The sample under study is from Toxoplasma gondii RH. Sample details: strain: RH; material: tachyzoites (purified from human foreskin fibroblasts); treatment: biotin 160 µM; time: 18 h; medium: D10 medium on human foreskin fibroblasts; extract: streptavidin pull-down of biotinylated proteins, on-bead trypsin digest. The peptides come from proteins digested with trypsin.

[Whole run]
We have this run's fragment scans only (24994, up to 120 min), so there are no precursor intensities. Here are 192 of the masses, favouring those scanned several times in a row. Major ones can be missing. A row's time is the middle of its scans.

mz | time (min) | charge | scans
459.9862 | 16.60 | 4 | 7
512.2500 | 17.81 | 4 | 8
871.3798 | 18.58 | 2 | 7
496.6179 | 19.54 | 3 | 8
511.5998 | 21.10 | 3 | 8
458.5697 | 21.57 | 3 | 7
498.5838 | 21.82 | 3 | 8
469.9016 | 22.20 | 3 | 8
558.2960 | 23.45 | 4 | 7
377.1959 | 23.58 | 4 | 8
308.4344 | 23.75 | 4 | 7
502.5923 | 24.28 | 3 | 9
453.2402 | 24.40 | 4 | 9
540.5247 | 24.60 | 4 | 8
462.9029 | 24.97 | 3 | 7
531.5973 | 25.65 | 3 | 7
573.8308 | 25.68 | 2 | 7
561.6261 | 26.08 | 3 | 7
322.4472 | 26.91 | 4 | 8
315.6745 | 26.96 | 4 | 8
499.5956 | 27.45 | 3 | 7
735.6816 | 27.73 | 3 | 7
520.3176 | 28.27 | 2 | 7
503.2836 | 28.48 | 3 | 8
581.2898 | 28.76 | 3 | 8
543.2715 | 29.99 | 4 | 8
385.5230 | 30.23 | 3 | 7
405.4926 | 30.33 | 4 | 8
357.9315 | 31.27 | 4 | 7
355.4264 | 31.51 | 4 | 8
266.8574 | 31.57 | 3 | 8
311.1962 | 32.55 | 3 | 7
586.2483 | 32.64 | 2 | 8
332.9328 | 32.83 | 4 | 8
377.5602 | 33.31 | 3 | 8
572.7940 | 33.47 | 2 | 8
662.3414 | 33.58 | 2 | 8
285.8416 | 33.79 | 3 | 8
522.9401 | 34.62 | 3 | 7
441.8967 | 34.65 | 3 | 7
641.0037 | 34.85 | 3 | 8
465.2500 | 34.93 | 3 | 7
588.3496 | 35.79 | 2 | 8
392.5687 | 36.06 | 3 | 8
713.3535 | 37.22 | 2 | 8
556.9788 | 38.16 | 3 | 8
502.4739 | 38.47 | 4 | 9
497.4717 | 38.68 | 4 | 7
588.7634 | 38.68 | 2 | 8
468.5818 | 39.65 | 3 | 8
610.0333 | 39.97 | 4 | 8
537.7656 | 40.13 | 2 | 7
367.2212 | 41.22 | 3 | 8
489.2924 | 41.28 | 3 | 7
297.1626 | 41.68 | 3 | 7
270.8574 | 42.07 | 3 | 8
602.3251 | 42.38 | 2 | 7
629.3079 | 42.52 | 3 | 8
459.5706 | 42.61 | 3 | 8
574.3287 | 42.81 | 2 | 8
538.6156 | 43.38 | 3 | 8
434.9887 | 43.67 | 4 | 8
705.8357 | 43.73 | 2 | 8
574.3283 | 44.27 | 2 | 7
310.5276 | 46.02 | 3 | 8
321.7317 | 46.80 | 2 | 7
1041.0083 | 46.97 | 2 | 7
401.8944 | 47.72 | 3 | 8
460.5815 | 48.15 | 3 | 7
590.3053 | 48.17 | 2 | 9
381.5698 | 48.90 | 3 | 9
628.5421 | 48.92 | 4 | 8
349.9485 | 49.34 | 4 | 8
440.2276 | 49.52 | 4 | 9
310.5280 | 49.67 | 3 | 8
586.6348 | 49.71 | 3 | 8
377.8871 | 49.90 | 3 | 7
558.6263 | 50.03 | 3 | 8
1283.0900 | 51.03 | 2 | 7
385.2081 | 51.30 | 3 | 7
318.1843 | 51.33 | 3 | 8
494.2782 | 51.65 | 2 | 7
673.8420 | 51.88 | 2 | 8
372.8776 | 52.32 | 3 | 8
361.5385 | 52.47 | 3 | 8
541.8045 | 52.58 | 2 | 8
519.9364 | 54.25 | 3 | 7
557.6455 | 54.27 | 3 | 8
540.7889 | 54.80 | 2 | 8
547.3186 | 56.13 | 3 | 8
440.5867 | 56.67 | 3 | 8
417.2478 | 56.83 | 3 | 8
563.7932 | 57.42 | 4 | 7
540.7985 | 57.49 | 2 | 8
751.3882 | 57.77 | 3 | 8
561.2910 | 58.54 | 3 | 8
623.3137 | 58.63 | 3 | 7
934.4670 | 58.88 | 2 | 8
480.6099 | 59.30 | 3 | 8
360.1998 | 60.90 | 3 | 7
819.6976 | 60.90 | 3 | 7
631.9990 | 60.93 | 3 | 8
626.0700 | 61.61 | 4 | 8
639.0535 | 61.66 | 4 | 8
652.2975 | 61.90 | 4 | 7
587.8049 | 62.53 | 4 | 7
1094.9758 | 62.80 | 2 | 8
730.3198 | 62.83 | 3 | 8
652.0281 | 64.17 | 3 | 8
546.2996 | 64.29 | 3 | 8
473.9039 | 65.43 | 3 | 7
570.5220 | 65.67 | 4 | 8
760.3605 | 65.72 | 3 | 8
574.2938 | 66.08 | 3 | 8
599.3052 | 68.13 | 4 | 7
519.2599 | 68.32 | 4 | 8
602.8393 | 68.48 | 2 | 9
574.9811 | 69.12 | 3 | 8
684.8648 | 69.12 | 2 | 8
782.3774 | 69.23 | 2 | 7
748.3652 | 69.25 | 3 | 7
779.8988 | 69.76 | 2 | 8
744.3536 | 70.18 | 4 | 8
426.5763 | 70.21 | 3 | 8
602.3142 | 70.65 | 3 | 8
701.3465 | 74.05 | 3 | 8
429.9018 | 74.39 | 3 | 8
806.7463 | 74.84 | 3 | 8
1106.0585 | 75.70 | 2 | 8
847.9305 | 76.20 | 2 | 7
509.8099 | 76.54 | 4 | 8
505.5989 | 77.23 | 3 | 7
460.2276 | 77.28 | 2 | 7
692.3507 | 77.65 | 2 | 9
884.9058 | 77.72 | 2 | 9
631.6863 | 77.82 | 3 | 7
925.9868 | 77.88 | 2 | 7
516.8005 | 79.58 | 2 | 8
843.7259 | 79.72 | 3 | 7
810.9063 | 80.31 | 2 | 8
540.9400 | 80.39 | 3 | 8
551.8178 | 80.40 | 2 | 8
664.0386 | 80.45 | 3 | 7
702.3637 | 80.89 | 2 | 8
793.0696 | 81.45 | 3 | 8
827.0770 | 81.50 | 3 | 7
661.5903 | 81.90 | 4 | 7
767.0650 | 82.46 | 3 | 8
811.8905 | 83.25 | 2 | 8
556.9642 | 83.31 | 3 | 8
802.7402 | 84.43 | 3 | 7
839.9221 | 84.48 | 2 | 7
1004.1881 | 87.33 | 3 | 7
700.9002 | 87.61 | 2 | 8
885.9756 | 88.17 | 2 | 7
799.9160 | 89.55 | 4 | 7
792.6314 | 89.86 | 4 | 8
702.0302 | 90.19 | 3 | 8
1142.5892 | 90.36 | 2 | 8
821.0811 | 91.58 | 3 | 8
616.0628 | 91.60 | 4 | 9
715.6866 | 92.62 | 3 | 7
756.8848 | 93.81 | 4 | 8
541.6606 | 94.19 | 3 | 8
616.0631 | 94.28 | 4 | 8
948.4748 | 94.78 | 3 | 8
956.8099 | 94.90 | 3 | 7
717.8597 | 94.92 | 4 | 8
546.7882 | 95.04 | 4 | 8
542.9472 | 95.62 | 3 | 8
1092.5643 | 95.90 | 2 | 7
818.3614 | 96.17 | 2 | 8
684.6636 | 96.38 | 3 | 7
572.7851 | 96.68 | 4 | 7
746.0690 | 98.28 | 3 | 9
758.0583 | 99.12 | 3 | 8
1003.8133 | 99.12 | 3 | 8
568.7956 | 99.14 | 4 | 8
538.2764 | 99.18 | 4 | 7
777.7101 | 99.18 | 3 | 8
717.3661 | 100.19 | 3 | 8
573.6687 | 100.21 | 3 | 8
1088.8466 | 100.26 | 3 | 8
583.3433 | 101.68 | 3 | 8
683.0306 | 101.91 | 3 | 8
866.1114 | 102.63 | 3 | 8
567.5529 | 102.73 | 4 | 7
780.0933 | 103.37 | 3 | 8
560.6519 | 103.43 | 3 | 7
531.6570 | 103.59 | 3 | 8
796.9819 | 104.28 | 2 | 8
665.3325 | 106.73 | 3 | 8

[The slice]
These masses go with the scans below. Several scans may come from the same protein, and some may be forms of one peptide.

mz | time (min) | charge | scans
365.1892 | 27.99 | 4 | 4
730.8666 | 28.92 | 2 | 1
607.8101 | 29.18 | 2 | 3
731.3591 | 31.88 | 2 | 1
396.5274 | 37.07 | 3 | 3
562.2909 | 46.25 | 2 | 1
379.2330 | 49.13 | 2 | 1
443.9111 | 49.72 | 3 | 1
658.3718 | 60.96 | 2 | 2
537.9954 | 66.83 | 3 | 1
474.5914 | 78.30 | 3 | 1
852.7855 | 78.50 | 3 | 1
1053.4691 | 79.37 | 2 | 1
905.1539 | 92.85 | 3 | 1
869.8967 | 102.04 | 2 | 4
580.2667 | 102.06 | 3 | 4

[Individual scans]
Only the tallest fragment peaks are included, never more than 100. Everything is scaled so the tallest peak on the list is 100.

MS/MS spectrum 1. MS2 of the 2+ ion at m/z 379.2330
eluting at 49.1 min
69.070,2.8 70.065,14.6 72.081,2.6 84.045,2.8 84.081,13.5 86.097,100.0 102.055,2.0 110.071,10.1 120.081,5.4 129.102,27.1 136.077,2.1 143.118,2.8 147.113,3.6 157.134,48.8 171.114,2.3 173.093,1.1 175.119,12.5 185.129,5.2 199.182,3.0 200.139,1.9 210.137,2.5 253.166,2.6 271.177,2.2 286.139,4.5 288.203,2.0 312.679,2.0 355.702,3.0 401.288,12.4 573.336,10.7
Rank 1: AIGDLIR
Conf.: probable, 85%
Lower-ranked matches: ALGDLLR - outside chance, 10%
Mass alone cannot separate the I and L versions.
Fragment matches, assuming the first:
86.097,imm. L/I
143.118,int. IG-CO
157.134,a_2
171.114,int. IG
175.119,y_1
185.129,b_2
271.177,y_2-NH3
286.139,int. IGD
288.203,y_2
401.288,y_3
573.336,y_5

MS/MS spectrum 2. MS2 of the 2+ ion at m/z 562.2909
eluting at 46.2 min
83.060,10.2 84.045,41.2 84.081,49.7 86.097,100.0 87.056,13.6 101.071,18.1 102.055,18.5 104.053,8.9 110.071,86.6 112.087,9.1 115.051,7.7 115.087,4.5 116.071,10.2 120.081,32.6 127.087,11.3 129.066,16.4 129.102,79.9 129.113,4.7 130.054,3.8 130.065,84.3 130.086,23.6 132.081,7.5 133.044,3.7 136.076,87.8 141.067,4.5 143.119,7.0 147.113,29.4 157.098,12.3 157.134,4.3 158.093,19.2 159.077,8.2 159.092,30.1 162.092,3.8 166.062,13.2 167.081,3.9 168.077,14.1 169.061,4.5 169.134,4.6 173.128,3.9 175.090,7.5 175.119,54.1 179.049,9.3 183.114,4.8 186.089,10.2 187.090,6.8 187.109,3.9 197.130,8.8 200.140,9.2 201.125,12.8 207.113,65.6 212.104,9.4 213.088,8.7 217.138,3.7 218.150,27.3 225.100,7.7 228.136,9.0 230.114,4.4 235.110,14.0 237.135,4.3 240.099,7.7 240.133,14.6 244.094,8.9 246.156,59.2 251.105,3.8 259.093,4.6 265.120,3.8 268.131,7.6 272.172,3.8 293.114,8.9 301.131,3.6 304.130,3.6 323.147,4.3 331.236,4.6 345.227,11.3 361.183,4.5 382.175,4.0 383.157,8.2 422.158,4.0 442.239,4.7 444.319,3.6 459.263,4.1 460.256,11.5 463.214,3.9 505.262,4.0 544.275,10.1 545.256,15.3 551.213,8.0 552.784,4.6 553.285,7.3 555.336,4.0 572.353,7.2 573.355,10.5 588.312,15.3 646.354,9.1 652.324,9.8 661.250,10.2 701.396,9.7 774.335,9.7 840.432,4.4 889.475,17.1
Rank 1: SFSTLQVDAR
Conf.: secure, 99%
Fragment matches:
84.045,imm. Q-NH3
86.097,imm. L/I
101.071,imm. Q
112.087,imm. R-NH3
120.081,imm. F
129.113,imm. R
158.093,y_1-NH3
175.119,y_1
207.113,a_2
235.110,b_2
246.156,y_2
304.130,b_3-H2O
361.183,y_3
442.239,y_4-H2O
460.256,y_4
553.285,p-H2O^2
588.312,y_5
701.396,y_6
889.475,y_8

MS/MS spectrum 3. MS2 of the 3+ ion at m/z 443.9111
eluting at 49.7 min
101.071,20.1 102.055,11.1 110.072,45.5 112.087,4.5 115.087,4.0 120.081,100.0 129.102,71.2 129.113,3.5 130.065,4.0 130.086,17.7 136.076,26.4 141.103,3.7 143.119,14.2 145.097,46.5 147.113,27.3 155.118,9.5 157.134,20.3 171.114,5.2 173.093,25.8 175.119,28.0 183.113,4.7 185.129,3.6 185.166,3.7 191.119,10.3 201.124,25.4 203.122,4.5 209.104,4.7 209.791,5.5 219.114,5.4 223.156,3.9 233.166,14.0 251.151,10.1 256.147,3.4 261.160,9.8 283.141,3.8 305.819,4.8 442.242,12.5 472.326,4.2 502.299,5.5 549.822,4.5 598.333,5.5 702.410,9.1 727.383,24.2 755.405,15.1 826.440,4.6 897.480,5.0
Rank 1: TALFAVEGVHASK
Conf.: secure, 99%
Fragment matches:
102.055,imm. E
110.072,imm. H
120.081,imm. F
129.102,y_1-H2O
130.086,y_1-NH3
143.119,int. AV-CO
145.097,a_2
147.113,y_1
157.134,int. AL-CO
171.114,int. AV
173.093,b_2
185.129,int. AL
191.119,int. FA-CO
209.104,int. HA
219.114,int. FA
233.166,int. LF-CO
261.160,int. LF
442.242,y_4
598.333,y_6
727.383,y_7
826.440,y_8
897.480,y_9

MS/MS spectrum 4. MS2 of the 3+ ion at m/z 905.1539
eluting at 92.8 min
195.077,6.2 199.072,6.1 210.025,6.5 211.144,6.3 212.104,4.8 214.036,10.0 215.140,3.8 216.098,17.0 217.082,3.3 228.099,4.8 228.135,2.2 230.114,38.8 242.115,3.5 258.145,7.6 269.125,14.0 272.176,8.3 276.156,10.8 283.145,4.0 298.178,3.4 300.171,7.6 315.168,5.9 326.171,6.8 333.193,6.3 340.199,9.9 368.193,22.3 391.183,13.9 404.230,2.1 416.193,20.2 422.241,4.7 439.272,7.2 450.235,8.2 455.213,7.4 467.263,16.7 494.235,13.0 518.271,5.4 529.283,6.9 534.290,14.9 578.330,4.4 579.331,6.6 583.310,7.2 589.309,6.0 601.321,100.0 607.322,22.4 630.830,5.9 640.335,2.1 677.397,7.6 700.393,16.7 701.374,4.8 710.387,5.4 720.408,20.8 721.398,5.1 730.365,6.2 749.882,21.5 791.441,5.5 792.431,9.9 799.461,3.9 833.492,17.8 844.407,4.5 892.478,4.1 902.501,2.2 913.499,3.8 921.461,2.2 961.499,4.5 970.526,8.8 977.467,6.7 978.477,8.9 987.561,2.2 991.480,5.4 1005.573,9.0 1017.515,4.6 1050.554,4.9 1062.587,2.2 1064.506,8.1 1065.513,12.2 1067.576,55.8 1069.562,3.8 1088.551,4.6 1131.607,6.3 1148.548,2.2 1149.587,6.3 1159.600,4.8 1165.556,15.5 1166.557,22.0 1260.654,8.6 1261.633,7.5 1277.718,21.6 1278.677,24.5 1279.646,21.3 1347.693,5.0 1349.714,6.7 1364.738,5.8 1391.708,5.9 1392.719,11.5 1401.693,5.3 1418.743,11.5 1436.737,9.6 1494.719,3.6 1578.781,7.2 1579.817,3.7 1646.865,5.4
Rank 1: LDAGHIILATGSEASPLPGNVVPIDEK
Conf.: secure, 99%
Fragment matches:
199.072,int. SE-H2O
211.144,int. PL
212.104,int. ATG-H2O
217.082,int. SE
230.114,int. ATG
258.145,y_2-H2O
269.125,int. PGN
276.156,y_2
298.178,int. SPL
326.171,int. PID
368.193,int. PGNV
391.183,y_3
455.213,int. PIDE
467.263,int. PGNVV
494.235,b_5
534.290,y_10^2
578.330,int. PLPGNV
579.331,a_6
583.310,y_5-H2O
589.309,b_6-H2O
601.321,y_5
607.322,b_6
630.830,b_13-H2O^2
700.393,y_6
720.408,b_7
799.461,y_7
833.492,b_8
913.499,y_8
970.526,y_9
987.561,b_10-H2O
1005.573,b_10
1050.554,y_10-NH3
1062.587,b_11
1067.576,y_10
1131.607,b_12-H2O
1260.654,b_13-H2O
1277.718,y_12
1278.677,b_13
1347.693,y_13-NH3
1349.714,b_14
1364.738,y_13
1418.743,b_15-H2O
1436.737,b_15
1646.865,b_17

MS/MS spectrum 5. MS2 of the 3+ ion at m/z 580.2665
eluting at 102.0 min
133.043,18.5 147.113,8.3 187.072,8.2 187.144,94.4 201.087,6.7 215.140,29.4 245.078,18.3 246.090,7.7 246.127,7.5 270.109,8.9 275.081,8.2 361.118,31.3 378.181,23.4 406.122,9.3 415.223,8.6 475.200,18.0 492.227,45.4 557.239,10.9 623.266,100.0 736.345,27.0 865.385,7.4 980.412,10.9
Rank 1: TIAEC[+57.0215]LADEIMNC[+57.0215]AK
Conf.: secure, 99%
Fragment matches:
133.043,imm. C(cam)
147.113,y_1
187.072,int. AD
187.144,a_2
201.087,int. AE
215.140,b_2
245.078,int. DE
246.090,int. MN
275.081,int. NC[+57.0215]
361.118,int. AEC[+57.0215]
378.181,y_3
406.122,int. MNC[+57.0215]
415.223,b_4
475.200,y_4-NH3
492.227,y_4
557.239,b_5-H2O
623.266,y_5
736.345,y_6
865.385,y_7
980.412,y_8

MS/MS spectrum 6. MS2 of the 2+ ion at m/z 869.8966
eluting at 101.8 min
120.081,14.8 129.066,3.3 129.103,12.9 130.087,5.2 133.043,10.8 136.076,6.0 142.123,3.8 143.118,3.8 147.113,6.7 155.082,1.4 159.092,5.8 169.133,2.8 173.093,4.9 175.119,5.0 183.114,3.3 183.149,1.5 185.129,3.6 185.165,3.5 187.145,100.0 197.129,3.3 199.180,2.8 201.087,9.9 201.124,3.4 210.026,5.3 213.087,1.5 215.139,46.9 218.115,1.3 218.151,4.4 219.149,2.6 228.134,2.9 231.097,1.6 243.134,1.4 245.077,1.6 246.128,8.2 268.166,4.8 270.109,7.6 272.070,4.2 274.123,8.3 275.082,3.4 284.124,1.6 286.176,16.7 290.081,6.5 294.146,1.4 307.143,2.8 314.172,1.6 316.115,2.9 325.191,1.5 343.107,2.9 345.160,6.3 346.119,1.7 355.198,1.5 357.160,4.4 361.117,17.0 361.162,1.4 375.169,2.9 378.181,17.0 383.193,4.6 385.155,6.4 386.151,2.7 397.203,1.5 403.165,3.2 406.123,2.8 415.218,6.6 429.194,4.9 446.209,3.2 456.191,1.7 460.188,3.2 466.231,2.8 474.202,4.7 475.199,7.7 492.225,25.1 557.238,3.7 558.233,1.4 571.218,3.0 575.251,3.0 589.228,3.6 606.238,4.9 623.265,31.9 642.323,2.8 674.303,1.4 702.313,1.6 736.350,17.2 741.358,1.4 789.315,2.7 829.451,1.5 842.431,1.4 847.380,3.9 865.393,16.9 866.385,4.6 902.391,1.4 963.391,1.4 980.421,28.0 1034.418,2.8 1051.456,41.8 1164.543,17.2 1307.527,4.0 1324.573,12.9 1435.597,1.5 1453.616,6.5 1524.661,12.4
The same neutral mass as scan 5, at another charge and at about the same time. The peaks in common include scan 5's b_4, y_1, y_3, y_4, y_5, y_6, y_7 and y_8.
Rank 1: TIAEC[+57.0215]LADEIMNC[+57.0215]AK
Conf.: secure, 99%
Fragment matches:
129.103,y_1-H2O
130.087,y_1-NH3
133.043,imm. C(cam)
147.113,y_1
173.093,int. AE-CO
185.129,int. IA
187.145,a_2
197.129,b_2-H2O
201.087,int. AE
201.124,y_2-NH3
215.139,b_2
218.151,y_2
243.134,int. EI
245.077,int. DE
246.128,int. C[+57.0215]L-CO
268.166,b_3-H2O
272.070,int. EC[+57.0215]-H2O
274.123,int. C[+57.0215]L
275.082,int. NC[+57.0215]
286.176,b_3
290.081,int. EC[+57.0215]
314.172,int. IAE
316.115,int. ADE
343.107,int. AEC[+57.0215]-H2O
345.160,int. C[+57.0215]LA
346.119,int. NC[+57.0215]A
361.117,int. AEC[+57.0215]
378.181,y_3
385.155,int. EC[+57.0215]L-H2O
403.165,int. EC[+57.0215]L
406.123,int. MNC[+57.0215]
415.218,b_4
460.188,int. C[+57.0215]LAD
474.202,int. IAEC[+57.0215]
475.199,y_4-NH3
492.225,y_4
557.238,b_5-H2O
575.251,b_5
606.238,y_5-NH3
623.265,y_5
736.350,y_6
741.358,b_7-H2O
847.380,y_7-H2O
865.393,y_7
963.391,y_8-NH3
980.421,y_8
1051.456,y_9
1164.543,y_10
1324.573,y_11
1435.597,y_12-H2O
1453.616,y_12
1524.661,y_13

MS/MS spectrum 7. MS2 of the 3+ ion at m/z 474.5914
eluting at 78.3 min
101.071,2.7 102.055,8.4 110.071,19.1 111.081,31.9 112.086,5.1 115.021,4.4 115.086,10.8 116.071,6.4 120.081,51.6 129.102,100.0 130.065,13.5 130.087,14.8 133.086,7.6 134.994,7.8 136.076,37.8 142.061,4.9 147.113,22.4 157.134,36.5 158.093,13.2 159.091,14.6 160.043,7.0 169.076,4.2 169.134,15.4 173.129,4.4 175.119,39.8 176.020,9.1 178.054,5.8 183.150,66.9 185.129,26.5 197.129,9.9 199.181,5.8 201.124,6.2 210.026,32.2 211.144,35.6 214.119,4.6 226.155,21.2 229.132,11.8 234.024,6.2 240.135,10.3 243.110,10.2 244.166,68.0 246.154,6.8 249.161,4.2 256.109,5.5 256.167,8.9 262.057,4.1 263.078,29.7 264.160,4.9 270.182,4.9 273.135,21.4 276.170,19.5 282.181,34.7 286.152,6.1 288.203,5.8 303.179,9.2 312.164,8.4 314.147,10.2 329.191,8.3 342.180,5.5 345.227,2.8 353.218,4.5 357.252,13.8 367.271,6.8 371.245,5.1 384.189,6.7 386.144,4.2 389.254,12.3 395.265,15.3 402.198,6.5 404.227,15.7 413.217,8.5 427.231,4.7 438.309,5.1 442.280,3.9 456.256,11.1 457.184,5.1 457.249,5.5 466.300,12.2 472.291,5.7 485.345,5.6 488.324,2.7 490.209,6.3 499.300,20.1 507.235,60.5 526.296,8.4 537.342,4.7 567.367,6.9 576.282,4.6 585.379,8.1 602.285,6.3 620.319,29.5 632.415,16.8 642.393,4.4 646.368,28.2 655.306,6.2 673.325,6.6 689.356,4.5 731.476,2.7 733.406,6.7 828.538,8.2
Rank 1: VNQAIYLICTGAR
Conf.: secure, 99%
Fragment matches:
101.071,imm. Q
112.086,imm. R-NH3
136.076,imm. Y
158.093,y_1-NH3
175.119,y_1
214.119,b_2
229.132,y_2-NH3
246.154,y_2
286.152,y_3-NH3
303.179,y_3
342.180,b_3
404.227,y_4
413.217,b_4
490.209,y_5-NH3
507.235,y_5
526.296,b_5
620.319,y_6
689.356,b_6
733.406,y_7

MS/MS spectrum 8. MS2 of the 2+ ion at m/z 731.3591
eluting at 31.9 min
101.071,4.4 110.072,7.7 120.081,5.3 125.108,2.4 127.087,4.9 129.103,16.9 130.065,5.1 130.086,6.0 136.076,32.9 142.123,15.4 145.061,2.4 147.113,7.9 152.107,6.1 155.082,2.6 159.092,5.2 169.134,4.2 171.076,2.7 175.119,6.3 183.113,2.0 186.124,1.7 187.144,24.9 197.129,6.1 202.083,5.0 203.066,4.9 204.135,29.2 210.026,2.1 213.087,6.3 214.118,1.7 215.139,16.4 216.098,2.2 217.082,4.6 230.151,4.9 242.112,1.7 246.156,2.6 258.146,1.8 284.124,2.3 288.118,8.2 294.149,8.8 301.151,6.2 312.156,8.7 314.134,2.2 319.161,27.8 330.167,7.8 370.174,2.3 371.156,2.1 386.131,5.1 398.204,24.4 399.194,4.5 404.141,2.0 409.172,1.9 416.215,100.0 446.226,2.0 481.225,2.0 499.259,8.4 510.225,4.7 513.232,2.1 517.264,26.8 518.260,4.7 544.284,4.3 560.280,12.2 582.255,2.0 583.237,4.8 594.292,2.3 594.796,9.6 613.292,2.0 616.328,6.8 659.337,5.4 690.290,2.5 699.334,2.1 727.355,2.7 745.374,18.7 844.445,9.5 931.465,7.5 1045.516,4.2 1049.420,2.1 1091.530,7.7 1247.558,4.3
Rank 1: LTDSNSVEVTPN[+0.9840]GK
Conf.: secure, 99%
Fragment matches:
129.103,y_1-H2O
130.086,y_1-NH3
147.113,y_1
186.124,y_2-H2O
187.144,a_2
197.129,b_2-H2O
202.083,int. SN
203.066,int. DS
204.135,y_2
213.087,int. PN[+0.9840]
215.139,b_2
217.082,int. TD
301.151,y_3-H2O
312.156,b_3-H2O
314.134,int. TPN[+0.9840]
319.161,y_3
330.167,b_3
371.156,int. TPN[+0.9840]G
398.204,y_4-H2O
404.141,int. DSNS
416.215,y_4
513.232,b_5-H2O
517.264,y_5
616.328,y_6
699.334,b_7-H2O
745.374,y_7
844.445,y_8
1045.516,y_10

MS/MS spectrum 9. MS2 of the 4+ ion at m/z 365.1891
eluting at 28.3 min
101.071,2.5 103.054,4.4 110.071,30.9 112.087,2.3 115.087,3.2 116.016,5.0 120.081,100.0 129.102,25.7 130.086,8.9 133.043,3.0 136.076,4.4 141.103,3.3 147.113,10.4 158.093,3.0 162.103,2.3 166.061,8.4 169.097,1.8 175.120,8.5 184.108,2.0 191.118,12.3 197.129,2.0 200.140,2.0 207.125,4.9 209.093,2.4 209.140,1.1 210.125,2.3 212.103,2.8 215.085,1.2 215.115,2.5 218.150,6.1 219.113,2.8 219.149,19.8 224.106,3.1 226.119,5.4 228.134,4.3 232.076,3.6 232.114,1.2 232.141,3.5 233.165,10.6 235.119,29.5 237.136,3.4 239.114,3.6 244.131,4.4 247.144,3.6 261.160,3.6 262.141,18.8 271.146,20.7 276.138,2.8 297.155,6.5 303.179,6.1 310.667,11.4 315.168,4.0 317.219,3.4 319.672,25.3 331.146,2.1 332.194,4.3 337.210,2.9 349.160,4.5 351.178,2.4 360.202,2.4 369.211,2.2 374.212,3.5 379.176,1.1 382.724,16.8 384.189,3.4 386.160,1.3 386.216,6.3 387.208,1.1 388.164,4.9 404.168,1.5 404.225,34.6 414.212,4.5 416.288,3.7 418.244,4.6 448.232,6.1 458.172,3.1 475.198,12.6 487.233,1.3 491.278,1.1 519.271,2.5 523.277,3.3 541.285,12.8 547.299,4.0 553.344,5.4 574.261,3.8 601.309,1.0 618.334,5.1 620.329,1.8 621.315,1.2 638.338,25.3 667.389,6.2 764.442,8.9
Rank 1: DKAC[+57.0215]VFVPHTAGR
Conf.: secure, 99%
Fragment matches:
110.071,imm. H
112.087,imm. R-NH3
120.081,imm. F
133.043,imm. C(cam)
158.093,y_1-NH3
175.120,y_1
197.129,int. VP
200.140,int. KA
207.125,int. PH-CO
215.115,y_2-NH3
219.149,int. VF-CO
226.119,b_2-H2O
232.076,int. AC[+57.0215]
232.141,y_2
235.119,int. PH
239.114,int. HT
244.131,b_2
247.144,int. VF
262.141,y_5-H2O^2
271.146,y_5^2
297.155,b_3-H2O
303.179,y_3
310.667,y_6-H2O^2
315.168,b_3
319.672,y_6^2
331.146,int. AC[+57.0215]V
360.202,y_7-H2O^2
369.211,y_7^2
386.216,y_4-H2O
404.225,y_4
458.172,b_4-NH3
475.198,b_4
523.277,y_5-H2O
541.285,y_5
574.261,b_5
620.329,y_6-H2O
621.315,y_6-NH3
638.338,y_6
Probably co-isolated: IFAPNHVVAK, charge 3, m/z 365.88; its peaks: y_1 147.113, y_2 218.150, b_2 261.160, y_3 317.219, y_4 416.288, y_5 553.344, y_6 667.389, y_7 764.442

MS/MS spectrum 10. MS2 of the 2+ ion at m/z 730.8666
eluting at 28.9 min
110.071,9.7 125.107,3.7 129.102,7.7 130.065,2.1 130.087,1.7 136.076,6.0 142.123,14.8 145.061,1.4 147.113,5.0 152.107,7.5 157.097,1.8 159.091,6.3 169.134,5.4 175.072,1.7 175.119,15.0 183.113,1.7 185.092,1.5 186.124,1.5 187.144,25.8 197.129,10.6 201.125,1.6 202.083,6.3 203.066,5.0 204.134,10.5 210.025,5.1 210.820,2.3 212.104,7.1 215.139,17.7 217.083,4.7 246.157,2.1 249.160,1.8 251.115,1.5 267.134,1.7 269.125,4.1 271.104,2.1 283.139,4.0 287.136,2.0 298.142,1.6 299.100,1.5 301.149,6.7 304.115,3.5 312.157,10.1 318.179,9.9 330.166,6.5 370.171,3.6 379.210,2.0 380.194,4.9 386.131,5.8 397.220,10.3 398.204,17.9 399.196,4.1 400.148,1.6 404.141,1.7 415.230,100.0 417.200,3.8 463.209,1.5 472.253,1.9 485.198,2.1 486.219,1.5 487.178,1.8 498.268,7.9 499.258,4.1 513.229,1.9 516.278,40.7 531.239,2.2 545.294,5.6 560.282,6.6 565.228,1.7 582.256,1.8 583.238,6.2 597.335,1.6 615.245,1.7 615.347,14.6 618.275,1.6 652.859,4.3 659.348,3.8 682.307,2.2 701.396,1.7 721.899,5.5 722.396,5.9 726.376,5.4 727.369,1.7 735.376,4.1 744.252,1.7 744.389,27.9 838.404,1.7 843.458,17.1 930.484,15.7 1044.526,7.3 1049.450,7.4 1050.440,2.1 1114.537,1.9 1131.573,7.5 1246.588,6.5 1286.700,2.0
Relative to scan 8, the neutral mass is about 0.99 Da lighter. Shared peaks include that scan's b_2, b_3, y_1 and y_2. Moved by the same mass: scan 8's y_3 to 318.179, y_4 to 415.230, y_5 to 516.278, y_6 to 615.347, y_7 to 744.389.
Rank 1: LTDSNSVEVTPNGK
Conf.: secure, 99%
Fragment matches:
129.102,y_1-H2O
130.087,y_1-NH3
147.113,y_1
175.072,int. DS-CO
183.113,int. VT-H2O
186.124,y_2-H2O
187.144,a_2
197.129,b_2-H2O
201.125,int. VT
202.083,int. SN
203.066,int. DS
204.134,y_2
212.104,int. PN
215.139,b_2
217.083,int. TD
269.125,int. PNG
301.149,y_3-NH3
304.115,int. TDS
312.157,b_3-H2O
318.179,y_3
330.166,b_3
370.171,int. TPNG
397.220,y_4-H2O
398.204,y_4-NH3
404.141,int. DSNS
415.230,y_4
417.200,b_4
498.268,y_5-H2O
499.258,y_5-NH3
513.229,b_5-H2O
516.278,y_5
531.239,b_5
597.335,y_6-H2O
615.347,y_6
618.275,b_6
726.376,y_7-H2O
727.369,y_7-NH3
744.389,y_7
843.458,y_8
930.484,y_9
1044.526,y_10
1114.537,y_11-NH3
1131.573,y_11
1246.588,y_12

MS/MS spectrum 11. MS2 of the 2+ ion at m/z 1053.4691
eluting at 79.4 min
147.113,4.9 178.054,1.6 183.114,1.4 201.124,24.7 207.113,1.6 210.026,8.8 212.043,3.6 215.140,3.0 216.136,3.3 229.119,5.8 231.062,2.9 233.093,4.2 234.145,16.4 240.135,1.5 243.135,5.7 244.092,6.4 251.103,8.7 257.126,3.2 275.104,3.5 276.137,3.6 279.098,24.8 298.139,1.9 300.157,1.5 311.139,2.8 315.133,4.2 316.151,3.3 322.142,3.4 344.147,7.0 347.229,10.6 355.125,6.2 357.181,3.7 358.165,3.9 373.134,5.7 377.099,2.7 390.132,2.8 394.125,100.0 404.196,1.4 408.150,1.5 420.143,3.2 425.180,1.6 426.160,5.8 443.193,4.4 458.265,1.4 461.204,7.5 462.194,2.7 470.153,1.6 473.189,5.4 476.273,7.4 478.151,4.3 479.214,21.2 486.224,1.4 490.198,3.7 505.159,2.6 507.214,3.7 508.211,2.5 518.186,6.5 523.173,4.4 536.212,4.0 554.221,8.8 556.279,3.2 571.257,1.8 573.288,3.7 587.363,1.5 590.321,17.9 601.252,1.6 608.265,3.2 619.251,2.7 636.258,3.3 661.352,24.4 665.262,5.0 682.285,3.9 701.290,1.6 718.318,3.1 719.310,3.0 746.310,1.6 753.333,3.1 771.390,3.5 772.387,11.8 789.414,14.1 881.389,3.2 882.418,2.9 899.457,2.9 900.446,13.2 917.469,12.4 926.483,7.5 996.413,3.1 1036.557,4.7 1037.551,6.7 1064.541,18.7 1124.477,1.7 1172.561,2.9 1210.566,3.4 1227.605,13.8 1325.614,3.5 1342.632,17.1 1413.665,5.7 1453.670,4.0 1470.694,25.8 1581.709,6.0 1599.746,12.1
Rank 1: not identified

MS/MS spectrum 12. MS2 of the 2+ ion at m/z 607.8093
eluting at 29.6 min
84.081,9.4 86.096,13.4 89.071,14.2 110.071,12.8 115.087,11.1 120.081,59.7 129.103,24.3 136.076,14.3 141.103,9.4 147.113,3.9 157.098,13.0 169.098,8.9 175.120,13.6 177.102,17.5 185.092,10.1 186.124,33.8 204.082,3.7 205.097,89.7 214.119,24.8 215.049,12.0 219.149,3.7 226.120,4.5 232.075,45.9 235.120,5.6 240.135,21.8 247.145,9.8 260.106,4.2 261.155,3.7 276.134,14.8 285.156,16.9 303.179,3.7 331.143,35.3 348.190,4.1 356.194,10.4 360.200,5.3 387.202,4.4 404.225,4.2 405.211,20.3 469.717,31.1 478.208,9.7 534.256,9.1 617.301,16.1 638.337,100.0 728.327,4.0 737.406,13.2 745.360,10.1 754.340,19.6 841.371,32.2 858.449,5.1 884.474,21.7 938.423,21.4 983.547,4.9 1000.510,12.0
Compared with scan 9, the neutral mass is about 243.12 Da lighter. The peaks in common include that scan's y_1, y_3, y_4 and y_6. Shifted by that mass: scan 9's b_4 to 232.075 (b_2 here), b_5 to 331.143 (b_3 here).
Rank 1: AC[+57.0215]VFVPHTAGR
Conf.: secure, 99%
Fragment matches:
110.071,imm. H
120.081,imm. F
175.120,y_1
204.082,a_2
232.075,b_2
303.179,y_3
331.143,b_3
360.200,y_7-H2O^2
387.202,y_4-NH3
404.225,y_4
478.208,b_4
638.337,y_6
737.406,y_7
884.474,y_8
983.547,y_9
Probably co-isolated: FGAPSGYEGSGGK, charge 2, m/z 607.28; its peaks: y_1 147.113, b_2 205.097, y_3 261.155, b_3 276.134, y_4 348.190, y_5 405.211, y_6 534.256, y_8 754.340, y_9 841.371, y_10 938.423

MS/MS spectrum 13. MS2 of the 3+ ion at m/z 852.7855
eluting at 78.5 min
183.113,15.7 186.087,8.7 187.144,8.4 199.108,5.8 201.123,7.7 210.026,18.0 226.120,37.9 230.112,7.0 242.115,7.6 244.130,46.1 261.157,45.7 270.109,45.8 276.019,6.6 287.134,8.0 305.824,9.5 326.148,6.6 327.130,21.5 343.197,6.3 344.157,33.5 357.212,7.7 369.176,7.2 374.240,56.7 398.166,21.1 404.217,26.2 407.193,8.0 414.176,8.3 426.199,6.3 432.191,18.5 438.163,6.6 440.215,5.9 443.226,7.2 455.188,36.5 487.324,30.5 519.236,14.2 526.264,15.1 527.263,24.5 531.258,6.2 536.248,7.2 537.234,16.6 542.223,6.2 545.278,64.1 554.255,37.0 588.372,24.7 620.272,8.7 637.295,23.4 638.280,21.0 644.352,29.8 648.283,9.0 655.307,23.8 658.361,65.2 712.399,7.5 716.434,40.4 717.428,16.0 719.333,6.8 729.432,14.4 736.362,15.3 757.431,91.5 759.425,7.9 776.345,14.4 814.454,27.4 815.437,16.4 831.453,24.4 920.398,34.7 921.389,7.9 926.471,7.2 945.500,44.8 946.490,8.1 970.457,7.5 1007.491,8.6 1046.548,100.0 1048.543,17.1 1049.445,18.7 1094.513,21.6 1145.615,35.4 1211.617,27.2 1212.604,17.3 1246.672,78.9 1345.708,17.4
Rank 1: GMDKIIVGPDGQVTVTNDGATILNK
Conf.: secure, 99%
Fragment matches:
183.113,int. VT-H2O
186.087,int. GQ
201.123,int. VT
230.112,int. GAT
244.130,y_2-NH3
261.157,y_2
270.109,int. GPD
327.130,int. GPDG
343.197,int. GATI
357.212,y_3-NH3
369.176,int. VGPD
374.240,y_3
398.166,int. PDGQ
414.176,b_4-H2O
432.191,b_4
487.324,y_4
527.263,b_5-H2O
545.278,b_5
588.372,y_5
658.361,b_6
716.434,y_7
729.432,a_7
757.431,b_7
814.454,b_8
831.453,y_8
945.500,y_9
1046.548,y_10
1145.615,y_11
1211.617,b_12
1246.672,y_12

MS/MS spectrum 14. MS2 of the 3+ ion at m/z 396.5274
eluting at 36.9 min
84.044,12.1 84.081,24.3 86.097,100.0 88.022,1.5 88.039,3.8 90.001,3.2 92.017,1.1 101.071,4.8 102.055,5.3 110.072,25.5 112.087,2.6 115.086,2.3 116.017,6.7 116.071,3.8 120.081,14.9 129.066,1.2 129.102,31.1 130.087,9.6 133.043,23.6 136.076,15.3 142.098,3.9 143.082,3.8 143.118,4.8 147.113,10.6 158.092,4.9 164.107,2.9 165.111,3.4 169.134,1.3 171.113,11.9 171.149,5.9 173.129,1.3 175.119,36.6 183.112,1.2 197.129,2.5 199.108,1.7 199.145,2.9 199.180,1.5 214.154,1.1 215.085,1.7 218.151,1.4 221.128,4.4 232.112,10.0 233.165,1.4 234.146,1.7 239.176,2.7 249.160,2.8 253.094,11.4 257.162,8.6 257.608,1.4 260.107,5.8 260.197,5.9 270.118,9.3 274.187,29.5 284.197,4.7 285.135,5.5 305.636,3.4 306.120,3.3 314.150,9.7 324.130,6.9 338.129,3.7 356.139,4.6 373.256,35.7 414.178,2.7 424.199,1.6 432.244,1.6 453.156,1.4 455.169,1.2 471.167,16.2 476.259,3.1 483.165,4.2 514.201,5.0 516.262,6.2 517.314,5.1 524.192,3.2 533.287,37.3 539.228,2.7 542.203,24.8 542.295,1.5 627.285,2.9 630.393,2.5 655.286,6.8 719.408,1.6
Rank 1: SMHDALC[+57.0215]VVR
Conf.: secure, 99%
Fragment matches:
86.097,imm. L/I
88.039,imm. D
110.072,imm. H
112.087,imm. R-NH3
133.043,imm. C(cam)
158.092,y_1-NH3
171.149,int. VV-CO
175.119,y_1
199.145,int. VV
232.112,int. C[+57.0215]V-CO
253.094,int. HD
257.162,y_2-NH3
260.107,int. C[+57.0215]V
274.187,y_2
324.130,int. HDA
338.129,b_3-H2O
356.139,b_3
373.256,y_3
453.156,b_4-H2O
455.169,int. MHDA
471.167,b_4
516.262,y_4-NH3
524.192,b_5-H2O
533.287,y_4
542.203,b_5
655.286,b_6

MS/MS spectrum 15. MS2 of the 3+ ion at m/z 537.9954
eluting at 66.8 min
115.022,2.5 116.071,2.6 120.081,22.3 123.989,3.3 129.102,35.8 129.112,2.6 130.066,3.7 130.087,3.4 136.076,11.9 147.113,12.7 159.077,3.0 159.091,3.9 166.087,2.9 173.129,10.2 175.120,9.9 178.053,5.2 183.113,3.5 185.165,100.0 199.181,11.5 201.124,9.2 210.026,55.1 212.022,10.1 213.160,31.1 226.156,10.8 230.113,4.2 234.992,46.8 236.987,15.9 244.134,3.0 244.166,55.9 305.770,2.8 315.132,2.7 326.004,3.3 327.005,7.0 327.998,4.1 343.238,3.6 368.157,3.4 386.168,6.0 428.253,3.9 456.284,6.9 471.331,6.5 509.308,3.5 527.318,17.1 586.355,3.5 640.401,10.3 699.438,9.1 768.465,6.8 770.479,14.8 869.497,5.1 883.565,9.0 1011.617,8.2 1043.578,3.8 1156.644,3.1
Rank 1: VIISSTGALALDKVPK
Conf.: secure, 99%
Fragment matches:
129.102,y_1-H2O
130.087,y_1-NH3
147.113,y_1
159.077,int. TG
173.129,int. IS-CO
183.113,int. IS-H2O
185.165,a_2
201.124,int. IS
213.160,b_2
226.156,y_2-H2O
230.113,int. TGA
244.166,y_2
343.238,y_3
428.253,int. ALDK
456.284,int. LDKV
471.331,y_4
586.355,y_5
699.438,y_6
770.479,y_7
883.565,y_8
1011.617,y_10

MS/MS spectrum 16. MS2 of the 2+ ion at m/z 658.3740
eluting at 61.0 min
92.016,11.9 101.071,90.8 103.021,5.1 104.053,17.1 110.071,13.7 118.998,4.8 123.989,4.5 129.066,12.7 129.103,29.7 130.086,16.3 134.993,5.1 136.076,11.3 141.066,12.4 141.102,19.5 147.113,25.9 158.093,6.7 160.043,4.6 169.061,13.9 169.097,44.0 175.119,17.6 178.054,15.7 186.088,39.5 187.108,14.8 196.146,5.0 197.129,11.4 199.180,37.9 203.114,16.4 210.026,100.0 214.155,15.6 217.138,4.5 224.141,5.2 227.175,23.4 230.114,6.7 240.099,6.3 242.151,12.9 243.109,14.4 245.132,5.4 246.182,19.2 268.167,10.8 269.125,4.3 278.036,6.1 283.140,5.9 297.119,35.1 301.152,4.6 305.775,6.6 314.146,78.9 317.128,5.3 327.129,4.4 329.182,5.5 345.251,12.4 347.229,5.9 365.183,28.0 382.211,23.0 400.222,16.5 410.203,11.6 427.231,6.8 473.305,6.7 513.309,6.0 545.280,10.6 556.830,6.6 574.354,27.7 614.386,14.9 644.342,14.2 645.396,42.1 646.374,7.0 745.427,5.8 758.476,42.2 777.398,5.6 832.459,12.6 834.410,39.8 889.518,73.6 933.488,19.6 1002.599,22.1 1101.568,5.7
Rank 1: ANQIMLATQVVK
Conf.: secure, 99%
Fragment matches:
101.071,imm. Q
104.053,imm. M
129.103,y_1-H2O
130.086,y_1-NH3
147.113,y_1
158.093,a_2
169.061,b_2-NH3
186.088,b_2
246.182,y_2
283.140,int. ATQ-H2O
297.119,b_3-NH3
301.152,int. ATQ
314.146,b_3
329.182,int. TQV
345.251,y_3
400.222,int. ATQV
410.203,b_4-NH3
427.231,b_4
473.305,y_4
556.830,y_10-H2O^2
574.354,y_5
645.396,y_6
758.476,y_7
889.518,y_8
1002.599,y_9
Probably co-isolated: DVPAVGMSVGVER, charge 2, m/z 658.34; its peaks: y_1 175.119, y_7 777.398, y_8 834.410, y_9 933.488, y_11 1101.568

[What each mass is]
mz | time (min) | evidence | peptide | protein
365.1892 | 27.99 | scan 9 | DKAC[+57.0215]VFVPHTAGR | 40S ribosomal protein S5, putative (B9PPE8)
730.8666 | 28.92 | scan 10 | LTDSNSVEVTPNGK | Dihydrolipoyl dehydrogenase (B9QF24)
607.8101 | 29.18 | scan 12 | AC[+57.0215]VFVPHTAGR | 40S ribosomal protein S5, putative (B9PPE8)
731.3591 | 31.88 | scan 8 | LTDSNSVEVTPN[+0.9840]GK | Dihydrolipoyl dehydrogenase (B9QF24)
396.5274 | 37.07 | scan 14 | SMHDALC[+57.0215]VVR | T-complex protein 1 subunit epsilon (B9PUM9)
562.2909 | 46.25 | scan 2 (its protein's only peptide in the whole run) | SFSTLQVDAR | Vacuolar protein sorting 11 carboxy-terminal protein (V4ZUI3) (rests on one peptide)
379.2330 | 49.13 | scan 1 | AIGDLIR | Dihydrolipoyl dehydrogenase (B9QF24)
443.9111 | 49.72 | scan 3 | TALFAVEGVHASK | Uncharacterized protein (V4ZEB6)
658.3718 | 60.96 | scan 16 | ANQIMLATQVVK | T-complex protein 1 subunit epsilon (B9PUM9)
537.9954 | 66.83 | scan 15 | VIISSTGALALDKVPK | Dihydrolipoyl dehydrogenase (B9QF24)
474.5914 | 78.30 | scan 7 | VNQAIYLICTGAR | 40S ribosomal protein S5, putative (B9PPE8)
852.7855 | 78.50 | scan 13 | GMDKIIVGPDGQVTVTNDGATILNK | T-complex protein 1 subunit epsilon (B9PUM9)
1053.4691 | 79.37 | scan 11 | not assigned | -
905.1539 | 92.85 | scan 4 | LDAGHIILATGSEASPLPGNVVPIDEK | Dihydrolipoyl dehydrogenase (B9QF24)
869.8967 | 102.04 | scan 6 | TIAEC[+57.0215]LADEIMNC[+57.0215]AK | 40S ribosomal protein S5, putative (B9PPE8)
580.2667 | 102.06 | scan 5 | TIAEC[+57.0215]LADEIMNC[+57.0215]AK | 40S ribosomal protein S5, putative (B9PPE8)

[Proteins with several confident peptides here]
- Scans 1, 4, 8, 10 and 15: 4 peptides of Dihydrolipoyl dehydrogenase (BN1205_043130, B9QF24). These scans cover residues 163-176, 182-224 and 361-367 of its 519 residues.
- Scans 5, 6, 7, 9 and 12: 4 peptides of 40S ribosomal protein S5, putative (BN1205_102420, B9PPE8). These scans cover residues 31-43, 135-147 and 156-170 of its 192 residues.
- Scans 13, 14 and 16: 3 peptides of T-complex protein 1 subunit epsilon (BN1205_047080, B9PUM9). These scans cover residues 52-76, 397-406 and 510-521 of its 536 residues.